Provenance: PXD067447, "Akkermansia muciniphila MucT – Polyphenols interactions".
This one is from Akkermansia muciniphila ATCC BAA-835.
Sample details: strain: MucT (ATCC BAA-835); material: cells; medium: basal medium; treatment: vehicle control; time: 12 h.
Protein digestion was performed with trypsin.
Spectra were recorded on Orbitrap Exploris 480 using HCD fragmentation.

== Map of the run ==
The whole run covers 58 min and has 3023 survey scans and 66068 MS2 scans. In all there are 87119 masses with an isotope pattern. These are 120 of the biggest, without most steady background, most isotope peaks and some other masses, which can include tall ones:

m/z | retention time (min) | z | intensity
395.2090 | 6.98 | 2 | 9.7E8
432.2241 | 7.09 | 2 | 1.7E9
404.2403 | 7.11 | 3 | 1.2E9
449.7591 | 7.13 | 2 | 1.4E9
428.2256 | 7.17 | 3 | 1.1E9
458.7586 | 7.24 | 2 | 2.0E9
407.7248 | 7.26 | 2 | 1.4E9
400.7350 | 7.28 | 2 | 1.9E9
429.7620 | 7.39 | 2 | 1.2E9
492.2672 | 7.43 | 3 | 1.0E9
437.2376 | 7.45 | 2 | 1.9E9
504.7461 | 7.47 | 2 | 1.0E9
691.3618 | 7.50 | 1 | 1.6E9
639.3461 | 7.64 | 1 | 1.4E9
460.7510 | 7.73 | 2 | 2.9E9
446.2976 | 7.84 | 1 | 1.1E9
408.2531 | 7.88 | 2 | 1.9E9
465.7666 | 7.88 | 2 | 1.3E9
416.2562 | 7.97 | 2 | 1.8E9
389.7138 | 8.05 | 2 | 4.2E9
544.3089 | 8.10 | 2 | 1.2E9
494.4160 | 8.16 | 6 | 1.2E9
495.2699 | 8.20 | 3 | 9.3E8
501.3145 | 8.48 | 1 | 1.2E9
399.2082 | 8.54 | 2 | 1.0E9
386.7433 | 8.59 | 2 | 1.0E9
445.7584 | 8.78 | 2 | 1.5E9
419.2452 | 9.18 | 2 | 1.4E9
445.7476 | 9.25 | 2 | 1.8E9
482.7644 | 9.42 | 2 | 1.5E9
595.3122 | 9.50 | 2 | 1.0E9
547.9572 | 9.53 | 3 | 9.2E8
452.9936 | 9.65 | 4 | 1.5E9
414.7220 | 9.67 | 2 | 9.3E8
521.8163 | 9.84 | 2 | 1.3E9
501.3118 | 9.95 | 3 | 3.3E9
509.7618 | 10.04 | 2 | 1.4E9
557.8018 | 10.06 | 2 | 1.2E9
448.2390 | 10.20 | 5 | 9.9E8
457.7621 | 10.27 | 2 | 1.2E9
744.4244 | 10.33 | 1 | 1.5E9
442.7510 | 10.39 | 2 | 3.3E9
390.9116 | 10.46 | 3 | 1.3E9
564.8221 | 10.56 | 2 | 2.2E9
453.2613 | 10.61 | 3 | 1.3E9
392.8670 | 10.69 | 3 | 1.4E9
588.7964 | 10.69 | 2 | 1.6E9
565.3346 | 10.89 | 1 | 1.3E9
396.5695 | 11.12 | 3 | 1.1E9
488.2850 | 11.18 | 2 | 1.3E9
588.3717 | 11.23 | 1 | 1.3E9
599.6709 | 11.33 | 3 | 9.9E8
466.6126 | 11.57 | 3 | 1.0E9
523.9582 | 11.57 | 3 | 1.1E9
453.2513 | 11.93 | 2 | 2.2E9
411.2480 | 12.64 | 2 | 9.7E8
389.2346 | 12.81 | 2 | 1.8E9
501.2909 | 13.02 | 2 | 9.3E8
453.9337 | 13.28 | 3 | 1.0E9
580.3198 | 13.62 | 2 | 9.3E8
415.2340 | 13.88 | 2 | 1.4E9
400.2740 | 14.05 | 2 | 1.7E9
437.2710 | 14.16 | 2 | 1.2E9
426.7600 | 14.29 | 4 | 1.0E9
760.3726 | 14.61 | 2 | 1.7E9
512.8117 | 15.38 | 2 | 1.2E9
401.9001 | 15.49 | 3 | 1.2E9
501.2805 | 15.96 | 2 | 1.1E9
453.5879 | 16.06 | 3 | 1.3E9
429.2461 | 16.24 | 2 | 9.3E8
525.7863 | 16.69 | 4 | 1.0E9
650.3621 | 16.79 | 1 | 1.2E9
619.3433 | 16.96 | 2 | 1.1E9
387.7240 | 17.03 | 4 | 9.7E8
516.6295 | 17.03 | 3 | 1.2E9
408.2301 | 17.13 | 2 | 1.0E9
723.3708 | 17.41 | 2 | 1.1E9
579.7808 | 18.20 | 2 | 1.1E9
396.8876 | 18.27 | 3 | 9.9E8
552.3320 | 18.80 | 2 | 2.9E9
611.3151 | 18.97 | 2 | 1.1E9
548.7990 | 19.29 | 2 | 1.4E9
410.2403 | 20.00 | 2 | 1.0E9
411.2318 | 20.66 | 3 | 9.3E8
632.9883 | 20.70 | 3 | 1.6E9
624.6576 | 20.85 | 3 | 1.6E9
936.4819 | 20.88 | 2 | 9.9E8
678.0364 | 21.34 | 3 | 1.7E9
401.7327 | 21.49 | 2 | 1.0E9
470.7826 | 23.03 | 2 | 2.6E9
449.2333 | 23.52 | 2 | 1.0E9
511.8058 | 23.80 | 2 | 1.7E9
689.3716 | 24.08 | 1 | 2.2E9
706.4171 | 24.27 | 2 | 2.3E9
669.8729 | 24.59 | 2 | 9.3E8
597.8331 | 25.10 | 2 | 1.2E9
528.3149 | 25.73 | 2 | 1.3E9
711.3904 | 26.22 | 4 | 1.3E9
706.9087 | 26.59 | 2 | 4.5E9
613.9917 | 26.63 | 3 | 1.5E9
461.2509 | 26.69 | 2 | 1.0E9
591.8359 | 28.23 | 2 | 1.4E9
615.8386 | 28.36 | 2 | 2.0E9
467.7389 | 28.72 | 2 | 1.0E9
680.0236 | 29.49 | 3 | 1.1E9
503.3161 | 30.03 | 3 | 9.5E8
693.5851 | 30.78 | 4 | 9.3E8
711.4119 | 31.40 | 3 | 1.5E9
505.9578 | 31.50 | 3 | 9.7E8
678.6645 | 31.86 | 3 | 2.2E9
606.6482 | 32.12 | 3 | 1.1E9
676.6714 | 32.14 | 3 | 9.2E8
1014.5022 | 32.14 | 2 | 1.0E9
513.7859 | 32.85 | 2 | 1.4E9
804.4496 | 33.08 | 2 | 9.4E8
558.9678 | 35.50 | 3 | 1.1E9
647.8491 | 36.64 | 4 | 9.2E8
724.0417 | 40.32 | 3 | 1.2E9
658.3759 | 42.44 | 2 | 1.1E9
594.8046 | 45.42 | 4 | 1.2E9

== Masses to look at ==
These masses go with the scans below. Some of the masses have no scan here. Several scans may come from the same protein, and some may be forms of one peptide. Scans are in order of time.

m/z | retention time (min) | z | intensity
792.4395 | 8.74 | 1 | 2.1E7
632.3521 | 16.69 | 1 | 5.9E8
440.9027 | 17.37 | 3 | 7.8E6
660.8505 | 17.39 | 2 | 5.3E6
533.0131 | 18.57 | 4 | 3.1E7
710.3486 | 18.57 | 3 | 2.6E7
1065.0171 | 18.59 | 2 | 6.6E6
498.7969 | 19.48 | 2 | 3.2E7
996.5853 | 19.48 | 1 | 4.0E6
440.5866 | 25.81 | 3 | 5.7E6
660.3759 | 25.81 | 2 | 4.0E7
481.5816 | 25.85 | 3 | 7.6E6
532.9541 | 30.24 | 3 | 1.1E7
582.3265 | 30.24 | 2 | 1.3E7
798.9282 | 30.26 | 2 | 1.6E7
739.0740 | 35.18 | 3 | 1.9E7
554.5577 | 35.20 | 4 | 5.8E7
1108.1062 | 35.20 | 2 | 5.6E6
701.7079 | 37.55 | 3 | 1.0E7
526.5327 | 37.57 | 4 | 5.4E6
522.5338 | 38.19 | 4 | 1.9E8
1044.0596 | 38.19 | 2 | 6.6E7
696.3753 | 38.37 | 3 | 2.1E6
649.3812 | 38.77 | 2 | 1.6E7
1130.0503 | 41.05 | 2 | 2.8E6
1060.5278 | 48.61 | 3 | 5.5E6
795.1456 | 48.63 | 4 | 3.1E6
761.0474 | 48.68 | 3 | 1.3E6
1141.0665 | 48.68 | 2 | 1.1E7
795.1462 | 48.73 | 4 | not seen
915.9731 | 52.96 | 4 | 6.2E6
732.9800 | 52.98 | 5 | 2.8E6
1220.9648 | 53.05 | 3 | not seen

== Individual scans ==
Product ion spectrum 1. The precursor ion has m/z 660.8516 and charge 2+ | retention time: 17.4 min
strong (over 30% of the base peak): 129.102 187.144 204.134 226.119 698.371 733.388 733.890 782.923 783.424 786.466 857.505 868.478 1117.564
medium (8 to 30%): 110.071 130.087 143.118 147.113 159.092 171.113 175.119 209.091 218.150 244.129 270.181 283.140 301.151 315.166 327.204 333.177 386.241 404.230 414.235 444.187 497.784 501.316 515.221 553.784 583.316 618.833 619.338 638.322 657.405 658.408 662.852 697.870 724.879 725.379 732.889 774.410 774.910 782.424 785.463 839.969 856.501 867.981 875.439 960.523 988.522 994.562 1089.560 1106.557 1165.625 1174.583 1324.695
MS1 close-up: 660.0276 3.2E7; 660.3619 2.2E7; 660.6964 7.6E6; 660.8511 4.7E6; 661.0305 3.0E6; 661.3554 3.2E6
Candidate peptides:
  TIQDRNFIEGK: secure, 98%
Ions assigned: 129.102 -> y1-H2O+ | 130.087 -> y1-NH3+ | 147.113 -> y1+ | 187.144 -> a2+ | 204.134 -> y2+ | 315.166 -> y3-H2O+ | 333.177 -> y3+ | 553.784 -> y9++ | 875.439 -> b7+ | 960.523 -> a8+ | 988.522 -> b8+ | 1106.557 -> y9+ | 1117.564 -> b9+ | 1174.583 -> b10+
Probable second peptide in the scan: DKGIVAASAGNHAQGVALAAR (3+, m/z 659.69): 175.119 -> y1+ | 244.129 -> b2+ | 301.151 -> b3+ | 414.235 -> b4+ | 501.316 -> y5+ | 657.405 -> y7+ | 785.463 -> y8+ | 856.501 -> y9+

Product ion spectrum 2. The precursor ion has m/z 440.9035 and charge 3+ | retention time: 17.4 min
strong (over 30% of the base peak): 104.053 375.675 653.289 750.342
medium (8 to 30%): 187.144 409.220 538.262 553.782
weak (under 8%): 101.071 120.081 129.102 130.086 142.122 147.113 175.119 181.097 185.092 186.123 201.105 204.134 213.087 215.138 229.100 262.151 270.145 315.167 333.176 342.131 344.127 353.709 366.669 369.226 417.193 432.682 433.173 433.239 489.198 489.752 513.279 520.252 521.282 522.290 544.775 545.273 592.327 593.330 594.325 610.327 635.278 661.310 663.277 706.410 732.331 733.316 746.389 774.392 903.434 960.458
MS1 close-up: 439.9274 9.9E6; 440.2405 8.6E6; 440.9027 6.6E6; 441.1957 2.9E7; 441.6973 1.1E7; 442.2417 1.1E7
Same neutral mass as scan 1, at another charge and at about the same time. Shared peaks include scan 1's y1+, y2+, y3+ and y9++.
Candidate peptides:
  TIQDRNFIEGK: probable, 90%
Ions assigned: 101.071 -> immonium Q | 120.081 -> immonium F | 129.102 -> y1-H2O+ | 130.086 -> y1-NH3+ | 147.113 -> y1+ | 186.123 -> y2-H2O+ | 187.144 -> a2+ | 204.134 -> y2+ | 215.138 -> b2+ | 315.167 -> y3-H2O+ | 333.176 -> y3+ | 489.752 -> y8++ | 544.775 -> y9-H2O++ | 545.273 -> y9-NH3++ | 553.782 -> y9++ | 593.330 -> y5+ | 610.327 -> y10++
Probable second peptide in the scan: MPDEFSR (2+, m/z 441.20): 175.119 -> y1+ | 229.100 -> b2+ | 262.151 -> y2+ | 344.127 -> b3+ | 409.220 -> y3+ | 538.262 -> y4+ | 653.289 -> y5+ | 750.342 -> y6+

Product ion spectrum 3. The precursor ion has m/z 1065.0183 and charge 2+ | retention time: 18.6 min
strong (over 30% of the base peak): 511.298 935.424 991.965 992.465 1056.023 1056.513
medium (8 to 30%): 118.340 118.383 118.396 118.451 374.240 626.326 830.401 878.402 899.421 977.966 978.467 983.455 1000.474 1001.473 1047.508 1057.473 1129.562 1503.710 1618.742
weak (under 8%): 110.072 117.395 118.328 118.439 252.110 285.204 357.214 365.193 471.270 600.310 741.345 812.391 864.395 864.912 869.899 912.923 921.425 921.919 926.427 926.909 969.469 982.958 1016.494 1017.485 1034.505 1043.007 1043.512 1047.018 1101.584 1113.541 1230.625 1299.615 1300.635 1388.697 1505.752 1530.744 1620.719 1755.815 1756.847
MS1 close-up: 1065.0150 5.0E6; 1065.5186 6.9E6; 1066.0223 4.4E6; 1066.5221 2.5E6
Candidate peptides:
  KRGEETEWITSADDHNIK: secure, 99%
Ions assigned: 110.072 -> immonium H | 252.110 -> internal HN | 285.204 -> b2+ | 357.214 -> y3-NH3+ | 365.193 -> internal HNI | 374.240 -> y3+ | 471.270 -> b4+ | 511.298 -> y4+ | 600.310 -> b5+ | 626.326 -> y5+ | 741.345 -> y6+ | 812.391 -> y7+ | 830.401 -> b7+ | 869.899 -> b15-NH3++ | 878.402 -> b15++ | 899.421 -> y8+ | 926.427 -> b16-H2O++ | 926.909 -> b16-NH3++ | 935.424 -> b16++ | 982.958 -> b17-H2O++ | 983.455 -> y9-NH3+ | 991.965 -> b17++ | 992.465 -> y17-NH3++ | 1000.474 -> y9+ | 1016.494 -> b8+ | 1056.023 -> precursor-H2O++ | 1056.513 -> precursor-NH3++ | 1113.541 -> y10+ | 1129.562 -> b9+ | 1230.625 -> b10+ | 1300.635 -> b11-NH3+ | 1388.697 -> b12+ | 1503.710 -> b13+ | 1618.742 -> b14+ | 1755.815 -> b15+

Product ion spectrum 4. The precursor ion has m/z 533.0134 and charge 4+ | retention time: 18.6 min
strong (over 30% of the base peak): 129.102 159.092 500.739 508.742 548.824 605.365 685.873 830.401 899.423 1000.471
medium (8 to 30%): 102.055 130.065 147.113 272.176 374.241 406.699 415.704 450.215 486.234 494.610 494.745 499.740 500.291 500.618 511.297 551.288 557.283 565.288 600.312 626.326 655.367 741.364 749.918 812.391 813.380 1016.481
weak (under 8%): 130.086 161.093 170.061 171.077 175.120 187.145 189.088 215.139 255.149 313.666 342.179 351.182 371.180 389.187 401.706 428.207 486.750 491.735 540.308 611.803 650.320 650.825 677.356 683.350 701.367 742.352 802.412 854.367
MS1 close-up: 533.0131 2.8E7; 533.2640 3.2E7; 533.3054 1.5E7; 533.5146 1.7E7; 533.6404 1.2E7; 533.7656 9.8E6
The same neutral mass as scan 3, in a different charge state and at about the same time. Shared peaks include scan 3's b7+, b8+, y3+, y4+, y5+, y7+, y8+ and y9+.
Candidate peptides:
  KRGEETEWITSADDHNIK: secure, 99%
Ions assigned: 102.055 -> immonium E | 129.102 -> y1-H2O+ | 130.086 -> y1-NH3+ | 147.113 -> y1+ | 159.092 -> immonium W | 161.093 -> internal TS-CO | 171.077 -> internal TS-H2O | 187.145 -> internal IT-CO | 189.088 -> internal TS | 215.139 -> internal IT | 313.666 -> y5++ | 342.179 -> b6-H2O++ | 351.182 -> b6++ | 371.180 -> y6++ | 374.241 -> y3+ | 406.699 -> y7++ | 415.704 -> b7++ | 450.215 -> y8++ | 491.735 -> y9-H2O++ | 499.740 -> b8-H2O++ | 500.739 -> y9++ | 508.742 -> b8++ | 511.297 -> y4+ | 557.283 -> y10++ | 565.288 -> b9++ | 600.312 -> b5+ | 626.326 -> y5+ | 650.320 -> y11++ | 650.825 -> y11++ iso1 | 683.350 -> b6-H2O+ | 802.412 -> a7+ | 812.391 -> y7+ | 813.380 -> b7-NH3+ | 830.401 -> b7+ | 899.423 -> y8+ | 1000.471 -> y9+ | 1016.481 -> b8+

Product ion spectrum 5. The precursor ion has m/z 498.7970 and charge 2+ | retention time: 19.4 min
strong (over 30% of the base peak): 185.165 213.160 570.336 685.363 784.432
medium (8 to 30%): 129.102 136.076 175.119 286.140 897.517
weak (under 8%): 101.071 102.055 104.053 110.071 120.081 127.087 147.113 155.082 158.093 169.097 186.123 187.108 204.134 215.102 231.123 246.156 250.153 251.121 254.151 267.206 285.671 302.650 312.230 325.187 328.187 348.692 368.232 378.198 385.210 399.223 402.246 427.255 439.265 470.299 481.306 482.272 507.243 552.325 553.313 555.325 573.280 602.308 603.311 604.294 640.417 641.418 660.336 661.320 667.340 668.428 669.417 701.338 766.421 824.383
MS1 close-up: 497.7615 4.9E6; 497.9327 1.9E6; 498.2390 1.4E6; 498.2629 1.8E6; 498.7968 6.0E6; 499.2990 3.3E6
Candidate peptides:
  VLVDAPGVAR: secure, 99%
Ions assigned: 127.087 -> internal PG-CO | 155.082 -> internal PG | 158.093 -> y1-NH3+ | 169.097 -> internal AP | 175.119 -> y1+ | 185.165 -> a2+ | 187.108 -> internal VD-CO | 213.160 -> b2+ | 215.102 -> internal VD | 246.156 -> y2+ | 250.153 -> y5++ | 254.151 -> internal PGV | 285.671 -> y6++ | 286.140 -> internal VDA | 312.230 -> b3+ | 325.187 -> internal APGV | 328.187 -> internal LVD | 399.223 -> internal LVDA | 402.246 -> y4+ | 427.255 -> b4+ | 482.272 -> y5-NH3+ | 553.313 -> y6-NH3+ | 570.336 -> y6+ | 685.363 -> y7+ | 766.421 -> y8-H2O+ | 784.432 -> y8+ | 897.517 -> y9+
Probable second peptide in the scan: GRIVEIYGPESSGK (3+, m/z 497.93): 147.113 -> y1+ | 204.134 -> y2+ | 378.198 -> y4+ | 507.243 -> y5+ | 555.325 -> b5+ | 604.294 -> y6+ | 661.320 -> y7+ | 824.383 -> y8+

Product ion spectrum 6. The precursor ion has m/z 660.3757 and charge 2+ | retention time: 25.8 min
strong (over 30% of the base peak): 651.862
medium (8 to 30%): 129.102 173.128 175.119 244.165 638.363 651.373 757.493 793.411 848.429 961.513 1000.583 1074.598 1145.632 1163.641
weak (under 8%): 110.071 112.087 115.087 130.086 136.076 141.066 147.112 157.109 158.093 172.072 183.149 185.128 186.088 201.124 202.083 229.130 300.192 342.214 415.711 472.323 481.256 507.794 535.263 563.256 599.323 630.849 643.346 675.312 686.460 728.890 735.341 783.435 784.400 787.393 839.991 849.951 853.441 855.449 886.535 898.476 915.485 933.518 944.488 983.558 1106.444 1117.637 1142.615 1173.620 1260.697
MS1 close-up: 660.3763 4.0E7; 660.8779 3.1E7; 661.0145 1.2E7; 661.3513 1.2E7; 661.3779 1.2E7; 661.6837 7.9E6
Candidate peptides:
  RYNEATLLLAR: secure, 99%
Ions assigned: 112.087 -> immonium R-NH3 | 136.076 -> immonium Y | 157.109 -> y1-H2O+ | 158.093 -> y1-NH3+ | 175.119 -> y1+ | 185.128 -> internal LA | 229.130 -> y2-NH3+ | 342.214 -> y3-NH3+ | 415.711 -> b7-H2O++ | 472.323 -> y4+ | 481.256 -> b8++ | 535.263 -> a4+ | 563.256 -> b4+ | 651.373 -> precursor-H2O++ | 651.862 -> precursor-NH3++ | 686.460 -> y6+ | 735.341 -> b6+ | 757.493 -> y7+ | 848.429 -> b7+ | 886.535 -> y8+ | 933.518 -> a8+ | 944.488 -> b8-NH3+ | 961.513 -> b8+ | 983.558 -> y9-NH3+ | 1000.583 -> y9+ | 1074.598 -> b9+ | 1117.637 -> a10+ | 1145.632 -> b10+ | 1163.641 -> y10+

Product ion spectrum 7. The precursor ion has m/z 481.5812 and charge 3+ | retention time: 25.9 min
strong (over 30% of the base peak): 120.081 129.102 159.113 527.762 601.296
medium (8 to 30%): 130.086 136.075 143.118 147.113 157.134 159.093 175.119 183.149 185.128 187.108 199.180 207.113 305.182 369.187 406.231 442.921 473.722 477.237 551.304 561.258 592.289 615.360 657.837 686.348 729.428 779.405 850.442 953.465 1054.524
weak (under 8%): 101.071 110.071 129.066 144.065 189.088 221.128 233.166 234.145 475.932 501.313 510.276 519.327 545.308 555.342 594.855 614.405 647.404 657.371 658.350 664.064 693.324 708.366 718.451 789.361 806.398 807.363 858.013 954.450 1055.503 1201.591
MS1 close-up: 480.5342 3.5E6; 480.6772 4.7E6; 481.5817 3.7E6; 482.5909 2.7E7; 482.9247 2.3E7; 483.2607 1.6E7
Candidate peptides:
  AGIFTFSREEGTK: secure, 99%
Ions assigned: 101.071 -> a2+ | 120.081 -> immonium F | 129.066 -> b2+ | 129.102 -> y1-H2O+ | 130.086 -> y1-NH3+ | 147.113 -> y1+ | 305.182 -> y3+ | 477.237 -> y8++ | 527.762 -> y9++ | 561.258 -> b10-NH3++ | 592.289 -> y10-H2O++ | 601.296 -> y10++ | 657.837 -> y11++ | 686.348 -> y12++ | 806.398 -> y7+ | 953.465 -> y8+ | 1054.524 -> y9+ | 1201.591 -> y10+

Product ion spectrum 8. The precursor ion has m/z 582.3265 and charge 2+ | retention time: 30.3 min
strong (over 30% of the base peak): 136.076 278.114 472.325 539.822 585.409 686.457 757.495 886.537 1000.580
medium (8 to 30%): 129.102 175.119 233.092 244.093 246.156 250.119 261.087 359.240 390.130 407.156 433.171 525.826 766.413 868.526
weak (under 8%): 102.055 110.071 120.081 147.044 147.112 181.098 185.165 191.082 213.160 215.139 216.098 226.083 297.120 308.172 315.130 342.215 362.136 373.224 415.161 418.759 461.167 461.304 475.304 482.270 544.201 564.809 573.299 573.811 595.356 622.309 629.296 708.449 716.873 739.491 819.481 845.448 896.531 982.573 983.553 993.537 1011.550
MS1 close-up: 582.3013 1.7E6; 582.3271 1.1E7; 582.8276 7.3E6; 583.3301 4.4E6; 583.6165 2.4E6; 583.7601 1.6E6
Against scan 6, the neutral mass is about 156.10 Da lighter. The peaks in common include scan 6's y1+, y4+, y6+, y7+, y8+ and y9+. Shifted by that mass: that scan's b4+ to 407.156 (b3+ here).
Candidate peptides:
  YNEATLLLAR: secure, 99%
Ions assigned: 102.055 -> immonium E | 136.076 -> immonium Y | 175.119 -> y1+ | 215.139 -> internal TL | 216.098 -> internal NE-CO | 226.083 -> internal NE-H2O | 244.093 -> internal NE | 246.156 -> y2+ | 250.119 -> a2+ | 261.087 -> b2-NH3+ | 278.114 -> b2+ | 297.120 -> internal NEA-H2O | 315.130 -> internal NEA | 342.215 -> y3-NH3+ | 359.240 -> y3+ | 390.130 -> b3-NH3+ | 407.156 -> b3+ | 461.167 -> b4-NH3+ | 472.325 -> y4+ | 573.811 -> precursor-NH3++ | 585.409 -> y5+ | 686.457 -> y6+ | 757.495 -> y7+ | 868.526 -> y8-H2O+ | 886.537 -> y8+ | 982.573 -> y9-H2O+ | 983.553 -> y9-NH3+ | 1000.580 -> y9+

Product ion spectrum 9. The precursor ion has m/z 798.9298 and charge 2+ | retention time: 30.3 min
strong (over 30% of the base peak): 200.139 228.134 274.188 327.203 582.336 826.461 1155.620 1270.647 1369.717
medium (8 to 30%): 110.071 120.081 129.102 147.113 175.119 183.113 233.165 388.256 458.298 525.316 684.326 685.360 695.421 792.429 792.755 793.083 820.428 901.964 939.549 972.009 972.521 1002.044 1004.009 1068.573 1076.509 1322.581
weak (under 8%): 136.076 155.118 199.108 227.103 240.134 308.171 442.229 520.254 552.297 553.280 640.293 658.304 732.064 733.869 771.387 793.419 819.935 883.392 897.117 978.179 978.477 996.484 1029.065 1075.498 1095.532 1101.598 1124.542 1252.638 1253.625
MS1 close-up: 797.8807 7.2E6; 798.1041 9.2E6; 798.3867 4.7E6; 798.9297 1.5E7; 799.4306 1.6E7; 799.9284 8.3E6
Candidate peptides:
  NLVDSEIMIGHLQK: secure, 99%
Ions assigned: 110.071 -> immonium H | 129.102 -> y1-H2O+ | 147.113 -> y1+ | 200.139 -> a2+ | 228.134 -> b2+ | 308.171 -> internal IGH | 327.203 -> b3+ | 388.256 -> y3+ | 442.229 -> b4+ | 525.316 -> y4+ | 582.336 -> y5+ | 640.293 -> b6-H2O+ | 658.304 -> b6+ | 685.360 -> y12++ | 695.421 -> y6+ | 771.387 -> b7+ | 826.461 -> y7+ | 939.549 -> y8+ | 1155.620 -> y10+ | 1252.638 -> y11-H2O+ | 1253.625 -> y11-NH3+ | 1270.647 -> y11+ | 1369.717 -> y12+

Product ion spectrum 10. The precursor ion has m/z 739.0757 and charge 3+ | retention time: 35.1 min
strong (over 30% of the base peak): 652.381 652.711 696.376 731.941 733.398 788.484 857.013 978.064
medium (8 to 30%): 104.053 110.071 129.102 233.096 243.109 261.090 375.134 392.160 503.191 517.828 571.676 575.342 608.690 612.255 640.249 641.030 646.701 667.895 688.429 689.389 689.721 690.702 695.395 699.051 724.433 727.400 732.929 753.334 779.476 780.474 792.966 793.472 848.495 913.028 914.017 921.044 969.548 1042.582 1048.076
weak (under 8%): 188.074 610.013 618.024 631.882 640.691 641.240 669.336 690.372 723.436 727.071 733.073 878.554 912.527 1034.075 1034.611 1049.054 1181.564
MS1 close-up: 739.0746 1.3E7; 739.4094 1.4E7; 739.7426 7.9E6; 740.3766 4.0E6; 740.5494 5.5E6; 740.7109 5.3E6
Candidate peptides:
  MENQHLSLLDRVYTVLRK: secure, 99%
Ions assigned: 104.053 -> immonium M | 110.071 -> immonium H | 129.102 -> y1-H2O+ | 233.096 -> a2+ | 243.109 -> internal NQ | 261.090 -> b2+ | 375.134 -> b3+ | 503.191 -> b4+ | 517.828 -> y8++ | 575.342 -> y9++ | 612.255 -> a5+ | 631.882 -> y10++ | 640.249 -> b5+ | 652.381 -> y16+++ | 652.711 -> y16+++ iso1 | 669.336 -> b11++ | 688.429 -> y11++ | 695.395 -> y17+++ | 731.941 -> y12++ | 733.073 -> precursor-H2O+++ | 733.398 -> precursor-NH3+++ | 753.334 -> b6+ | 779.476 -> y6+ | 788.484 -> y13++ | 848.495 -> y14-NH3++ | 857.013 -> y14++ | 878.554 -> y7+ | 912.527 -> y15-NH3++ | 913.028 -> y15-NH3++ iso1 | 921.044 -> y15++ | 969.548 -> y16-NH3++ | 978.064 -> y16++ | 1034.075 -> y17-NH3++ | 1042.582 -> y17++ | 1181.564 -> b10+

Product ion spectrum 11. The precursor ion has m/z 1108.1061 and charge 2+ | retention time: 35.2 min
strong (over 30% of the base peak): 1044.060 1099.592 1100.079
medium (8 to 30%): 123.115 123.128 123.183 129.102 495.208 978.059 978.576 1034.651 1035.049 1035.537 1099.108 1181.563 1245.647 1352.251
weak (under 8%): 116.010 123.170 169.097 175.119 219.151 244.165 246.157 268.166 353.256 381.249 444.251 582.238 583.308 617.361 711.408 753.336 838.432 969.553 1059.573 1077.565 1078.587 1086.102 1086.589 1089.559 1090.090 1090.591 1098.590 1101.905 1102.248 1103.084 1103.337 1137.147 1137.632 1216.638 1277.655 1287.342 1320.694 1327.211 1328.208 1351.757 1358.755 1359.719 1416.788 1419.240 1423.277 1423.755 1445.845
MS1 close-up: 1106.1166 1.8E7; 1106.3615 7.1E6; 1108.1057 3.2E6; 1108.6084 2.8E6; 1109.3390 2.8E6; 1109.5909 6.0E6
The same neutral mass as scan 10, in a different charge state and at about the same time. Recurring here: that scan's b6+, b10+ and y16++.
Candidate peptides:
  MENQHLSLLDRVYTVLRK: uncertain, 60%
  other: uncertain, 40%
Ions assigned: 129.102 -> y1-H2O+ | 753.336 -> b6+ | 969.553 -> y16-NH3++ | 978.059 -> y16++ | 1034.651 -> y8+ | 1035.049 -> b17++ | 1099.108 -> precursor-H2O++ | 1099.592 -> precursor-NH3++ | 1181.563 -> b10+ | 1445.845 -> y12-NH3+

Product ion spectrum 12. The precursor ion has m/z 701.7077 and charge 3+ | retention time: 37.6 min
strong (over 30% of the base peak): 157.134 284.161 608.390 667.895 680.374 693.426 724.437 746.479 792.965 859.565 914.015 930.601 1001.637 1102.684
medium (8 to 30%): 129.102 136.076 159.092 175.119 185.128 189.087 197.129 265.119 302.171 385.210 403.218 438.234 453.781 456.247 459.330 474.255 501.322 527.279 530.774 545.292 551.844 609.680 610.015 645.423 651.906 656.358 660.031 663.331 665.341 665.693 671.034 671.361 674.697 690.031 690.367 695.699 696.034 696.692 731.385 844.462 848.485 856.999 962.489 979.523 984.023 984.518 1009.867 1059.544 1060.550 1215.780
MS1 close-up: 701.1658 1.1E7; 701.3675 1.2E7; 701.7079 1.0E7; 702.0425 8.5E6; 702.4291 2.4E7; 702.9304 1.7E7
Candidate peptides:
  M[Oxidation]ENQHLSLLDRVYTVLR: probable, 90%
Ions assigned: 136.076 -> immonium Y | 175.119 -> y1+ | 453.781 -> y7++ | 609.680 -> y15+++ | 610.015 -> y15+++ iso1 | 667.895 -> y11++ | 680.374 -> precursor-CH4SO+++ | 695.699 -> precursor-H2O+++ | 696.034 -> precursor-NH3+++ | 724.437 -> y12++ | 792.965 -> y13++ | 848.485 -> y14-NH3++ | 856.999 -> y14++ | 914.015 -> y15++
Probable second peptide in the scan: TSLTAAITSVLAKK (2+, m/z 702.43): 189.087 -> b2+ | 302.171 -> b3+ | 403.218 -> b4+ | 459.330 -> y4+ | 474.255 -> b5+ | 545.292 -> b6+ | 746.479 -> y7+ | 859.565 -> y8+ | 930.601 -> y9+ | 1001.637 -> y10+ | 1102.684 -> y11+

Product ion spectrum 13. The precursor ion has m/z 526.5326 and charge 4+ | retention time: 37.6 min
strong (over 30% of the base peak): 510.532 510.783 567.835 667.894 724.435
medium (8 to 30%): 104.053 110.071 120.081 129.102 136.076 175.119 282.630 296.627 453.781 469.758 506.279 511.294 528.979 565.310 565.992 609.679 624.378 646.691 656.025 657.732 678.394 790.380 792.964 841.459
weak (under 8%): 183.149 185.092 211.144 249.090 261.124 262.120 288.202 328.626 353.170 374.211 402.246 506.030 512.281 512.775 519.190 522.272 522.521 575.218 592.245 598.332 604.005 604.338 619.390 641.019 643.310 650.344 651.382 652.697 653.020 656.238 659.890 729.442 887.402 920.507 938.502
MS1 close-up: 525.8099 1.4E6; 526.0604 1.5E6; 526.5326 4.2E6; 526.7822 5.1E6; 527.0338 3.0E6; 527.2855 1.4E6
The same neutral mass as scan 12, at another charge and at about the same time. The peaks in common include that scan's y1+, y7++, y11++, y12++, y13++ and y15+++.
Candidate peptides:
  M[Oxidation]ENQHLSLLDRVYTVLR: secure, 99%
Ions assigned: 104.053 -> immonium M | 110.071 -> immonium H | 136.076 -> immonium Y | 175.119 -> y1+ | 249.090 -> a2+ | 288.202 -> y2+ | 328.626 -> b5++ | 453.781 -> y7++ | 510.532 -> precursor-CH4SO++++ | 510.783 -> precursor-CH4SO++++ iso1 | 511.294 -> y8++ | 519.190 -> b4+ | 522.272 -> precursor-NH3++++ | 522.521 -> precursor-NH3++++ iso1 | 528.979 -> y13+++ | 567.835 -> y9++ | 592.245 -> b5-CH4SO+ | 609.679 -> y15+++ | 624.378 -> y10++ | 651.382 -> y5+ | 652.697 -> y16+++ | 667.894 -> y11++ | 724.435 -> y12++ | 792.964 -> y13++

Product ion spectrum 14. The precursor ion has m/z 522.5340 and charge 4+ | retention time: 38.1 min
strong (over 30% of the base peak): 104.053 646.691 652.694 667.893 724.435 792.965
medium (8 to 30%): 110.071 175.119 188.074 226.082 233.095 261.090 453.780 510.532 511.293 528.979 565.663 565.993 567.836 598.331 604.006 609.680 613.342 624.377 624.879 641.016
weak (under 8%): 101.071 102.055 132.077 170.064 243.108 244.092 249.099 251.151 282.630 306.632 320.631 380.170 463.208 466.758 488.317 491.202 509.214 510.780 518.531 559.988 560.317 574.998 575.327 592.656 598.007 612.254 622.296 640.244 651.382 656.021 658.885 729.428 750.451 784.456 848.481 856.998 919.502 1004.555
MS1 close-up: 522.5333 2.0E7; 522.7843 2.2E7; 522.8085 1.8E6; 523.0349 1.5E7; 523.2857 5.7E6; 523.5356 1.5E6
Against scan 12, this peptide measures about 15.99 Da lighter. Recurring here: scan 12's y1+, y7++, y11++, y12++, y13++, y14++ and y15+++.
Candidate peptides:
  MENQHLSLLDRVYTVLR: secure, 99%
Ions assigned: 101.071 -> immonium Q | 102.055 -> immonium E | 104.053 -> immonium M | 110.071 -> immonium H | 175.119 -> y1+ | 226.082 -> internal EN-H2O | 233.095 -> a2+ | 243.108 -> internal NQ | 244.092 -> internal EN | 251.151 -> internal HL | 261.090 -> b2+ | 320.631 -> b5++ | 380.170 -> internal NQH | 453.780 -> y7++ | 488.317 -> y4+ | 509.214 -> internal ENQH | 511.293 -> y8++ | 528.979 -> y13+++ | 567.836 -> y9++ | 609.680 -> y15+++ | 624.377 -> y10++ | 624.879 -> y10++ iso1 | 651.382 -> y5+ | 652.694 -> y16+++ | 658.885 -> y11-H2O++ | 667.893 -> y11++ | 724.435 -> y12++ | 750.451 -> y6+ | 784.456 -> y13-NH3++ | 792.965 -> y13++ | 848.481 -> y14-NH3++ | 856.998 -> y14++ | 1004.555 -> y8-NH3+

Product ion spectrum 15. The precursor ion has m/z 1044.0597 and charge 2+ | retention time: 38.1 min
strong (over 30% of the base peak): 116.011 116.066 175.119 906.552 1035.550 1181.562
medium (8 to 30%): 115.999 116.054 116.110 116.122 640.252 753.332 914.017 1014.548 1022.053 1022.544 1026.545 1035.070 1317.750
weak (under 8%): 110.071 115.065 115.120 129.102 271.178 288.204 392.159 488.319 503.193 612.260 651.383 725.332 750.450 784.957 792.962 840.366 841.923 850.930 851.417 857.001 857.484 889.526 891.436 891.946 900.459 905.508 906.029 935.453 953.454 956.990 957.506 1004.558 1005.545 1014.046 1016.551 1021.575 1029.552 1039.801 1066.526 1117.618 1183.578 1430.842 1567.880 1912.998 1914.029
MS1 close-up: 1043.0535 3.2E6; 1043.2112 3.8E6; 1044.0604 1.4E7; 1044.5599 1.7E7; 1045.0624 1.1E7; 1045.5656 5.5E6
Same neutral mass as scan 14, in a different charge state and at about the same time. Recurring here: that scan's y1+, y4+, y5+, y6+, y13++ and y14++.
Candidate peptides:
  MENQHLSLLDRVYTVLR: secure, 99%
Ions assigned: 110.071 -> immonium H | 175.119 -> y1+ | 271.178 -> y2-NH3+ | 288.204 -> y2+ | 488.319 -> y4+ | 503.193 -> b4+ | 612.260 -> a5+ | 640.252 -> b5+ | 651.383 -> y5+ | 750.450 -> y6+ | 753.332 -> b6+ | 792.962 -> y13++ | 840.366 -> b7+ | 841.923 -> b14-H2O++ | 850.930 -> b14++ | 857.001 -> y14++ | 889.526 -> y7-NH3+ | 891.946 -> b15-NH3++ | 900.459 -> b15++ | 905.508 -> y15-NH3++ | 906.552 -> y7+ | 914.017 -> y15++ | 953.454 -> b8+ | 956.990 -> b16++ | 1004.558 -> y8-NH3+ | 1021.575 -> y8+ | 1035.550 -> precursor-NH3++ | 1066.526 -> b9+ | 1181.562 -> b10+ | 1317.750 -> y11-NH3+ | 1430.842 -> y12-NH3+ | 1567.880 -> y13-NH3+ | 1912.998 -> b16+

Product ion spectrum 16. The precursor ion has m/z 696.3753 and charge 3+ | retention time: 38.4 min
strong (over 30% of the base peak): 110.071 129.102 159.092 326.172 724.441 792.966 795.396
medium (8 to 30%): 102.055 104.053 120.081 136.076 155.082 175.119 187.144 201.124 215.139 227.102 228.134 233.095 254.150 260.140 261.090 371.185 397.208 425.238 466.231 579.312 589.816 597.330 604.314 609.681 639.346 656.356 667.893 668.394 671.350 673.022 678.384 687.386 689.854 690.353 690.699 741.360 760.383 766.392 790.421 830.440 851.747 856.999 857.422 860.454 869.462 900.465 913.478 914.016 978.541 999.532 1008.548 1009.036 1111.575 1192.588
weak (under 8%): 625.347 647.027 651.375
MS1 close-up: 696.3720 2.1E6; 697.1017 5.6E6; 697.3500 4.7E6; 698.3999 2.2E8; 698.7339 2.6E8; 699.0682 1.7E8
Same neutral mass as scan 15, in a different charge state and at about the same time. Recurring here: scan 15's b15++, y1+, y5+, y13++, y14++ and y15++.
Candidate peptides:
  MENQHLSLLDRVYTVLR: secure, 99%
Ions assigned: 102.055 -> immonium E | 104.053 -> immonium M | 110.071 -> immonium H | 136.076 -> immonium Y | 175.119 -> y1+ | 233.095 -> a2+ | 261.090 -> b2+ | 609.681 -> y15+++ | 651.375 -> y5+ | 667.893 -> y11++ | 668.394 -> y11++ iso1 | 690.699 -> precursor-NH3+++ | 724.441 -> y12++ | 792.966 -> y13++ | 856.999 -> y14++ | 900.465 -> b15++ | 914.016 -> y15++ | 978.541 -> y16++

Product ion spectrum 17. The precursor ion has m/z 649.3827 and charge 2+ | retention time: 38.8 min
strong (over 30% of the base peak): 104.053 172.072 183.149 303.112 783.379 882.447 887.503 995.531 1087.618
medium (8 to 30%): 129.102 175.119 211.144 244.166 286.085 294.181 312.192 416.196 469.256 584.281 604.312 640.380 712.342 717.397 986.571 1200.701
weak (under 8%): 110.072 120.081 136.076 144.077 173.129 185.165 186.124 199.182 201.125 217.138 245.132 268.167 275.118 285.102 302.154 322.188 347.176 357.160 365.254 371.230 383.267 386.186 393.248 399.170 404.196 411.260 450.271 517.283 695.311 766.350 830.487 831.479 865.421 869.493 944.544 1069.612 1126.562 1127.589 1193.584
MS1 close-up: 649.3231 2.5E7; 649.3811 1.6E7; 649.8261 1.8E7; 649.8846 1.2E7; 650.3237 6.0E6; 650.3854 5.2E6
Candidate peptides:
  PLTVGLISLGCPK: secure, 99%
Ions assigned: 129.102 -> y1-H2O+ | 183.149 -> a2+ | 211.144 -> b2+ | 244.166 -> y2+ | 294.181 -> b3-H2O+ | 312.192 -> b3+ | 347.176 -> y3+ | 371.230 -> internal LTVG | 383.267 -> a4+ | 386.186 -> y4-H2O+ | 393.248 -> b4-H2O+ | 404.196 -> y4+ | 411.260 -> b4+ | 450.271 -> b5-H2O+ | 517.283 -> y5+ | 604.312 -> y6+ | 640.380 -> precursor-H2O++ | 717.397 -> y7+ | 830.487 -> y8+ | 869.493 -> y9-H2O+ | 887.503 -> y9+ | 986.571 -> y10+ | 1069.612 -> y11-H2O+ | 1087.618 -> y11+ | 1200.701 -> y12+
Probable second peptide in the scan: NGMLVAQDFFR (2+, m/z 649.33): 172.072 -> b2+ | 175.119 -> y1+ | 303.112 -> b3+ | 322.188 -> y2+ | 416.196 -> b4+ | 469.256 -> y3+ | 584.281 -> y4+ | 712.342 -> y5+ | 783.379 -> y6+ | 882.447 -> y7+ | 995.531 -> y8+

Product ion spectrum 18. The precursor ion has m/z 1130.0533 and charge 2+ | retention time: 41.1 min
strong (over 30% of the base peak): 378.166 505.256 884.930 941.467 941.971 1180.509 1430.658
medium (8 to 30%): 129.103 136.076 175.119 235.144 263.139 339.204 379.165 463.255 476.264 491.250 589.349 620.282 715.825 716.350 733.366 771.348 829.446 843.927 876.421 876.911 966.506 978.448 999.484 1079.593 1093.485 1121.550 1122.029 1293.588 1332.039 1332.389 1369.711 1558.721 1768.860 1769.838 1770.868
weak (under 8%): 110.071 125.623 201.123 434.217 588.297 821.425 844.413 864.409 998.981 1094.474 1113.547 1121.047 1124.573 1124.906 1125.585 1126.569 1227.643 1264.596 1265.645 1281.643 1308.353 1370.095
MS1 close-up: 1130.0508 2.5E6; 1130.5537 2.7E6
Candidate peptides:
  YVDIPLQHISDNMLDAMQR: secure, 99%
Ions assigned: 110.071 -> immonium H | 136.076 -> immonium Y | 175.119 -> y1+ | 201.123 -> internal IS | 235.144 -> a2+ | 263.139 -> b2+ | 339.204 -> internal PLQ | 378.166 -> b3+ | 434.217 -> y3+ | 463.255 -> a4+ | 476.264 -> internal PLQH | 491.250 -> b4+ | 505.256 -> y4+ | 588.297 -> b5+ | 589.349 -> internal PLQHI | 620.282 -> y5+ | 715.825 -> y12++ | 716.350 -> y6-NH3+ | 733.366 -> y6+ | 771.348 -> y13-NH3++ | 829.446 -> b7+ | 864.409 -> y7+ | 876.421 -> y15-NH3++ | 884.930 -> y15++ | 941.467 -> y16++ | 941.971 -> y16++ iso1 | 966.506 -> b8+ | 978.448 -> y8+ | 998.981 -> y17++ | 999.484 -> y17++ iso1 | 1079.593 -> b9+ | 1093.485 -> y9+ | 1121.047 -> precursor-H2O++ | 1121.550 -> precursor-NH3++ | 1180.509 -> y10+ | 1281.643 -> b11+ | 1293.588 -> y11+ | 1430.658 -> y12+ | 1558.721 -> y13+ | 1768.860 -> y15+

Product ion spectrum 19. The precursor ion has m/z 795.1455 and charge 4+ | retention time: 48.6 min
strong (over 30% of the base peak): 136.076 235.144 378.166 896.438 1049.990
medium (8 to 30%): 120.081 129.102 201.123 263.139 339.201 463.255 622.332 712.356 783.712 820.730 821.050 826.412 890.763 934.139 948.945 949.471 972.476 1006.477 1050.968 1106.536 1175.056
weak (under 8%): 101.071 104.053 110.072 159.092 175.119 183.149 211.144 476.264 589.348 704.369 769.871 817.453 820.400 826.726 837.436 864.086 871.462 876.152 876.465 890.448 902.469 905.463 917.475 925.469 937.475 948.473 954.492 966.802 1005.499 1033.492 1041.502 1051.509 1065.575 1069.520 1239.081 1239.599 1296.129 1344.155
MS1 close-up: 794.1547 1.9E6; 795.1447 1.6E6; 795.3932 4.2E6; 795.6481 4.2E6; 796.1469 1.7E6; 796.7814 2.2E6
Relative to scan 18, this peptide measures about 918.46 Da heavier. Recurring here: scan 18's b2+, b3+ and y1+. Shifted by that mass, divided by the ion's charge: scan 18's y12++ to 1175.056 (y20++ here), y15++ to 1344.155 (y23++ here).
Candidate peptides:
  YVDIPLQHISDNMLDAMQRVTDGNYIR: secure, 99%
Ions assigned: 101.071 -> immonium Q | 104.053 -> immonium M | 110.072 -> immonium H | 136.076 -> immonium Y | 175.119 -> y1+ | 183.149 -> internal IP-CO | 201.123 -> internal IS | 211.144 -> internal IP | 235.144 -> a2+ | 263.139 -> b2+ | 339.201 -> internal PLQ | 378.166 -> b3+ | 476.264 -> internal PLQH | 589.348 -> internal PLQHI | 622.332 -> y5+ | 712.356 -> y12++ | 769.871 -> y13++ | 783.712 -> y20+++ | 820.400 -> b14++ | 826.412 -> y14++ | 864.086 -> y22+++ | 896.438 -> y23+++ | 934.139 -> y24+++ | 937.475 -> y8+ | 948.945 -> y16++ | 949.471 -> b8-NH3+ | 972.476 -> y25+++ | 1005.499 -> y26+++ | 1006.477 -> y17++ | 1049.990 -> y18++ | 1106.536 -> y19++ | 1175.056 -> y20++ | 1239.081 -> y21++ | 1344.155 -> y23++

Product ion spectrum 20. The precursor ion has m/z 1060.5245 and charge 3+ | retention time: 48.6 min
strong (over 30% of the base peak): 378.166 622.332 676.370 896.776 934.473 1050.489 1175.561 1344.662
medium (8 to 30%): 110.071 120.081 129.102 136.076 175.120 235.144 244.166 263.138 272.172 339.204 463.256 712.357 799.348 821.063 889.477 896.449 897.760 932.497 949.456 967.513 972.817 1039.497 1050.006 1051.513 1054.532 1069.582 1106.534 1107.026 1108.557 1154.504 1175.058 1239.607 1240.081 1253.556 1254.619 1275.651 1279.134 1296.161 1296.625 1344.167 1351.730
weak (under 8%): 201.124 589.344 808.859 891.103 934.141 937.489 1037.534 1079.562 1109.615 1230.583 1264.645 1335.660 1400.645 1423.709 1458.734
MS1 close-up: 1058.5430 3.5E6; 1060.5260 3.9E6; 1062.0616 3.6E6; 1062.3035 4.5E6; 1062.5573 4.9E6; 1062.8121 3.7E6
Candidate peptides:
  YVDIPLQHISDN[Deamidated]MLDAMQRVTDGNYIR isolated at M+1: favoured, 75%
  YVDIPLQHISDNMLDAMQRVTDGNYIR isolated at M+2: outside chance, 15%
Ions assigned, taking the likeliest candidate: 110.071 -> immonium H | 136.076 -> immonium Y | 175.120 -> y1+ | 201.124 -> internal IS | 235.144 -> a2+ | 263.138 -> b2+ | 339.204 -> internal PLQ | 378.166 -> b3+ | 622.332 -> y5+ | 712.357 -> y12++ | 934.473 -> y24+++ | 937.489 -> y8+ | 949.456 -> y16++ | 972.817 -> y25+++ | 1050.489 -> y18++ | 1054.532 -> precursor-NH3+++ | 1107.026 -> y19++ | 1175.561 -> y20++ | 1230.583 -> y21-H2O++ | 1239.607 -> y21++ | 1264.645 -> b11-NH3+ | 1279.134 -> b22++ | 1335.660 -> y11-NH3+ | 1344.662 -> y23++ | 1423.709 -> y12+ | 1458.734 -> y25++

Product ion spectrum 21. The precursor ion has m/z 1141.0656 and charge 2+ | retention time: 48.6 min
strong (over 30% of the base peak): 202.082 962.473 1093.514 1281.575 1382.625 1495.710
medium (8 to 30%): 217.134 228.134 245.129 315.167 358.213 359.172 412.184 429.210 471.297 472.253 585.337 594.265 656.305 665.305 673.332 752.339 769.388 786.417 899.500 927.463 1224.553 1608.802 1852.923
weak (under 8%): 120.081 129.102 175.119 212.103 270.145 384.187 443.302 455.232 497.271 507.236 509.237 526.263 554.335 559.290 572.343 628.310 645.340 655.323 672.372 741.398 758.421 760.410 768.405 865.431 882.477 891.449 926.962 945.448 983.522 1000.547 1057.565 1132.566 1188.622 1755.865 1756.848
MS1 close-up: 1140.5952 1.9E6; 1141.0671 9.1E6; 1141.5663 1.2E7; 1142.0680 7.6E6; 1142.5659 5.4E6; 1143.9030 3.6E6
Candidate peptides:
  SNINPFILTGMMPLSASSMNR: secure, 99%
Ions assigned: 120.081 -> immonium F | 175.119 -> y1+ | 202.082 -> b2+ | 212.103 -> internal NP | 217.134 -> internal PF-CO | 228.134 -> internal NI | 245.129 -> internal PF | 315.167 -> b3+ | 358.213 -> internal PFI | 359.172 -> internal NPF | 412.184 -> b4-NH3+ | 429.210 -> b4+ | 471.297 -> internal PFIL | 472.253 -> internal INPF | 507.236 -> y4+ | 509.237 -> b5-NH3+ | 526.263 -> b5+ | 572.343 -> internal PFILT | 594.265 -> y5+ | 645.340 -> a6+ | 655.323 -> b6-H2O+ | 656.305 -> b6-NH3+ | 665.305 -> y6+ | 673.332 -> b6+ | 752.339 -> y7+ | 758.421 -> a7+ | 768.405 -> b7-H2O+ | 769.388 -> b7-NH3+ | 786.417 -> b7+ | 882.477 -> b8-NH3+ | 899.500 -> b8+ | 926.962 -> y17++ | 927.463 -> y17++ iso1 | 945.448 -> y9-NH3+ | 962.473 -> y9+ | 983.522 -> b9-NH3+ | 1000.547 -> b9+ | 1057.565 -> b10+ | 1093.514 -> y10+ | 1224.553 -> y11+ | 1281.575 -> y12+ | 1382.625 -> y13+ | 1495.710 -> y14+ | 1608.802 -> y15+ | 1755.865 -> y16+ | 1852.923 -> y17+

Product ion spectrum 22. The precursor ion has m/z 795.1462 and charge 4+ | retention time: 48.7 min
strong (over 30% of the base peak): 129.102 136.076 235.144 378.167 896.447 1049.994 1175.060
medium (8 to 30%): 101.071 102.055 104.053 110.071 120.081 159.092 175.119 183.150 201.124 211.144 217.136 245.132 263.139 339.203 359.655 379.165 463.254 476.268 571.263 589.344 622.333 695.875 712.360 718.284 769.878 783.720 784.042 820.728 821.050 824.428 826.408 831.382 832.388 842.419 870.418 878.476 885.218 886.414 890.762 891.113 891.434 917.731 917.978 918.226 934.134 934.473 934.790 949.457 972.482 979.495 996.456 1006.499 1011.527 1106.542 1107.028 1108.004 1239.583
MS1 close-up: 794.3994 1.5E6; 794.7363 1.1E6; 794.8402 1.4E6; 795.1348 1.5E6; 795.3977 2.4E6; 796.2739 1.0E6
The same precursor as scan 19 and at about the same time. The peaks in common include scan 19's y14++, y18++, y19++, y20++, y20+++, y23+++, y24+++ and y25+++.
Candidate peptides:
  YVDIPLQHISDNMLDAMQRVTDGNYIR: probable, 90%
Ions assigned: 101.071 -> immonium Q | 104.053 -> immonium M | 110.071 -> immonium H | 136.076 -> immonium Y | 175.119 -> y1+ | 183.150 -> internal IP-CO | 201.124 -> internal IS | 211.144 -> internal IP | 235.144 -> a2+ | 245.132 -> b2-H2O+ | 263.139 -> b2+ | 339.203 -> internal PLQ | 378.167 -> b3+ | 589.344 -> internal PLQHI | 622.333 -> y5+ | 712.360 -> y12++ | 769.878 -> y13++ | 783.720 -> y20+++ | 826.408 -> y14++ | 896.447 -> y23+++ | 934.134 -> y24+++ | 934.473 -> y24+++ iso1 | 972.482 -> y25+++ | 1049.994 -> y18++ | 1106.542 -> y19++ | 1175.060 -> y20++

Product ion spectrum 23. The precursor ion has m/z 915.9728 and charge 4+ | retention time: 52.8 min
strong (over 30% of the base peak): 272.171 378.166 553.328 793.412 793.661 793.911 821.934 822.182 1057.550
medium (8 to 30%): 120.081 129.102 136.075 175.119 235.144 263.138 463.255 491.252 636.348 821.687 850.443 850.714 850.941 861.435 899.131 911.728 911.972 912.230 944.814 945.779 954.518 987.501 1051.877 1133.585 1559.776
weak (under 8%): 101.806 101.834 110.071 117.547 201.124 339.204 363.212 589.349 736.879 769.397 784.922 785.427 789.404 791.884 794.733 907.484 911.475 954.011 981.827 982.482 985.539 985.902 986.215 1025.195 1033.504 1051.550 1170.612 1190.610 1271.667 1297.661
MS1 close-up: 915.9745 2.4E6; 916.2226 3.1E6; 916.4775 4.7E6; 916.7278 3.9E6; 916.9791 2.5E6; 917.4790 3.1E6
Against scan 22, this peptide measures about 483.31 Da heavier. The peaks in common include scan 22's b2+, b3+ and y1+. Moved by the same mass, divided by the ion's charge: that scan's y12++ to 954.011 (y16++ here), y20+++ to 944.814 (y24+++ here), y23+++ to 1057.550 (y27+++ here).
Candidate peptides:
  YVDIPLQHISDNMLDAMQRVTDGNYIRTLLR: probable, 90%
Ions assigned: 110.071 -> immonium H | 136.075 -> immonium Y | 175.119 -> y1+ | 235.144 -> a2+ | 263.138 -> b2+ | 339.204 -> internal PLQ | 378.166 -> b3+ | 463.255 -> a4+ | 491.252 -> b4+ | 553.328 -> y9++ | 589.349 -> internal PLQHI | 636.348 -> y16+++ | 821.687 -> y28++++ | 821.934 -> y28++++ iso1 | 822.182 -> y28++++ iso2 | 850.443 -> y29++++ | 861.435 -> y22+++ | 899.131 -> y23+++ | 911.475 -> precursor-H2O++++ | 911.728 -> precursor-NH3++++ | 911.972 -> precursor-NH3++++ iso1 | 912.230 -> precursor-NH3++++ iso2 | 944.814 -> y24+++ | 954.011 -> y16++ | 954.518 -> y16++ iso1 | 987.501 -> y25+++ | 1025.195 -> y26+++ | 1057.550 -> y27+++ | 1133.585 -> y19++ | 1190.610 -> y20++

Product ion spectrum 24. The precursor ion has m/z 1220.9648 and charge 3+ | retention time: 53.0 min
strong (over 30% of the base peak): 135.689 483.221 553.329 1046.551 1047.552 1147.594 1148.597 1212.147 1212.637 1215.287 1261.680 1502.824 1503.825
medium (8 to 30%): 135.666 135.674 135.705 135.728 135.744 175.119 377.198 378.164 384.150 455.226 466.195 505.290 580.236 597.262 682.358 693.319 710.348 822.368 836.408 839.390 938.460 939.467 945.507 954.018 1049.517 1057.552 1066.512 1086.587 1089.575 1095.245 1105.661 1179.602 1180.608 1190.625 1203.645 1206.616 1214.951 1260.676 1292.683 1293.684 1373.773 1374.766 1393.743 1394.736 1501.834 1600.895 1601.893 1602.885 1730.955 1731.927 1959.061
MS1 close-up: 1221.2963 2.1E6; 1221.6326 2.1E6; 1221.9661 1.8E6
The same neutral mass as scan 23, in a different charge state and at about the same time. Shared peaks include that scan's b3+, y1+, y9++, y16++ and y20++.
Candidate peptides:
  YVDIPLQHISDNMLDAMQRVTDGNYIRTLLR: uncertain, 60%
  other: uncertain, 40%
Ions assigned: 175.119 -> y1+ | 378.164 -> b3+ | 553.329 -> y9++ | 945.507 -> y16-NH3++ | 954.018 -> y16++ | 1095.245 -> y28+++ | 1105.661 -> y9+ | 1148.597 -> b10-H2O+ | 1190.625 -> y20++ | 1203.645 -> y10-NH3+ | 1214.951 -> precursor-H2O+++ | 1215.287 -> precursor-NH3+++

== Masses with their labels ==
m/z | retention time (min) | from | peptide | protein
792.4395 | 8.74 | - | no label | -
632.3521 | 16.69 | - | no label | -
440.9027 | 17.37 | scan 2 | TIQDRNFIEGK | rimO
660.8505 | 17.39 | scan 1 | TIQDRNFIEGK | rimO
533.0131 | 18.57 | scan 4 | KRGEETEWITSADDHNIK | YbjN domain-containing protein (B2UNN7)
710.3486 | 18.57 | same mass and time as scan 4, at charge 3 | KRGEETEWITSADDHNIK | YbjN domain-containing protein (B2UNN7)
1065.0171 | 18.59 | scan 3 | KRGEETEWITSADDHNIK | YbjN domain-containing protein (B2UNN7)
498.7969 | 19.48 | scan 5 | VLVDAPGVAR | rimO
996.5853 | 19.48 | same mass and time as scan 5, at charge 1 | VLVDAPGVAR | rimO
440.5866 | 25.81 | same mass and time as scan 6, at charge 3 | RYNEATLLLAR | rimO
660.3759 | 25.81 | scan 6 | RYNEATLLLAR | rimO
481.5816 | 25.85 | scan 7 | AGIFTFSREEGTK | rimO
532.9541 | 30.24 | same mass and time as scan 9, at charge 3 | NLVDSEIMIGHLQK | rimO
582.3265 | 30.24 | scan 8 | YNEATLLLAR | rimO
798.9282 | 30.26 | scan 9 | NLVDSEIMIGHLQK | rimO
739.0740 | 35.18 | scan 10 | MENQHLSLLDRVYTVLRK | YbjN domain-containing protein (B2UNN7)
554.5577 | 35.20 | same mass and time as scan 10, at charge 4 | MENQHLSLLDRVYTVLRK | YbjN domain-containing protein (B2UNN7)
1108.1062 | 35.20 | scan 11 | MENQHLSLLDRVYTVLRK (uncertain) | YbjN domain-containing protein (B2UNN7), if the peptide is right
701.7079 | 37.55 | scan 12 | M[Oxidation]ENQHLSLLDRVYTVLR | YbjN domain-containing protein (B2UNN7)
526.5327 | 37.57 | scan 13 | M[Oxidation]ENQHLSLLDRVYTVLR | YbjN domain-containing protein (B2UNN7)
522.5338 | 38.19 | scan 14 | MENQHLSLLDRVYTVLR | YbjN domain-containing protein (B2UNN7)
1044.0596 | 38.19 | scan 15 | MENQHLSLLDRVYTVLR | YbjN domain-containing protein (B2UNN7)
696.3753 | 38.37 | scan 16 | MENQHLSLLDRVYTVLR | YbjN domain-containing protein (B2UNN7)
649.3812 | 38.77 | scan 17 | PLTVGLISLGCPK | rimO
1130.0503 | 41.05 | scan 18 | YVDIPLQHISDNMLDAMQR | rimO
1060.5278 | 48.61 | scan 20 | YVDIPLQHISDN[Deamidated]MLDAMQRVTDGNYIR isolated at M+1 (uncertain) | rimO
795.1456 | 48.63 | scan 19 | YVDIPLQHISDNMLDAMQRVTDGNYIR | rimO
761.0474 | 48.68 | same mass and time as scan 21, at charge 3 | SNINPFILTGMMPLSASSMNR | Uncharacterized protein (B2UPR4)
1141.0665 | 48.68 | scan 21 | SNINPFILTGMMPLSASSMNR | Uncharacterized protein (B2UPR4)
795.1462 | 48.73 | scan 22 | YVDIPLQHISDNMLDAMQRVTDGNYIR | rimO
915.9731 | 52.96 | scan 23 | YVDIPLQHISDNMLDAMQRVTDGNYIRTLLR | rimO
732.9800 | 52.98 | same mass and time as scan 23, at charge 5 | YVDIPLQHISDNMLDAMQRVTDGNYIRTLLR | rimO
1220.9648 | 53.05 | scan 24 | YVDIPLQHISDNMLDAMQRVTDGNYIRTLLR (uncertain) | rimO, if the peptide is right

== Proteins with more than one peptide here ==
- Scans 1, 2, 5, 6, 7, 8, 9, 17, 18, 19, 20, 22 and 23: 10 peptides of Ribosomal protein uS12 methylthiotransferase RimO (rimO, B2ULZ9). These scans cover residues 2-28, 124-134, 278-308, 350-362, 378-388 and 404-413 of its 452 residues. Scan 24 may belong here too.
- Scans 3, 4, 10, 12, 13, 14, 15 and 16: 3 peptides of YbjN domain-containing protein (Amuc_1940, B2UNN7). These scans cover residues 1-35 of its 151 residues. Scan 11 may belong here too.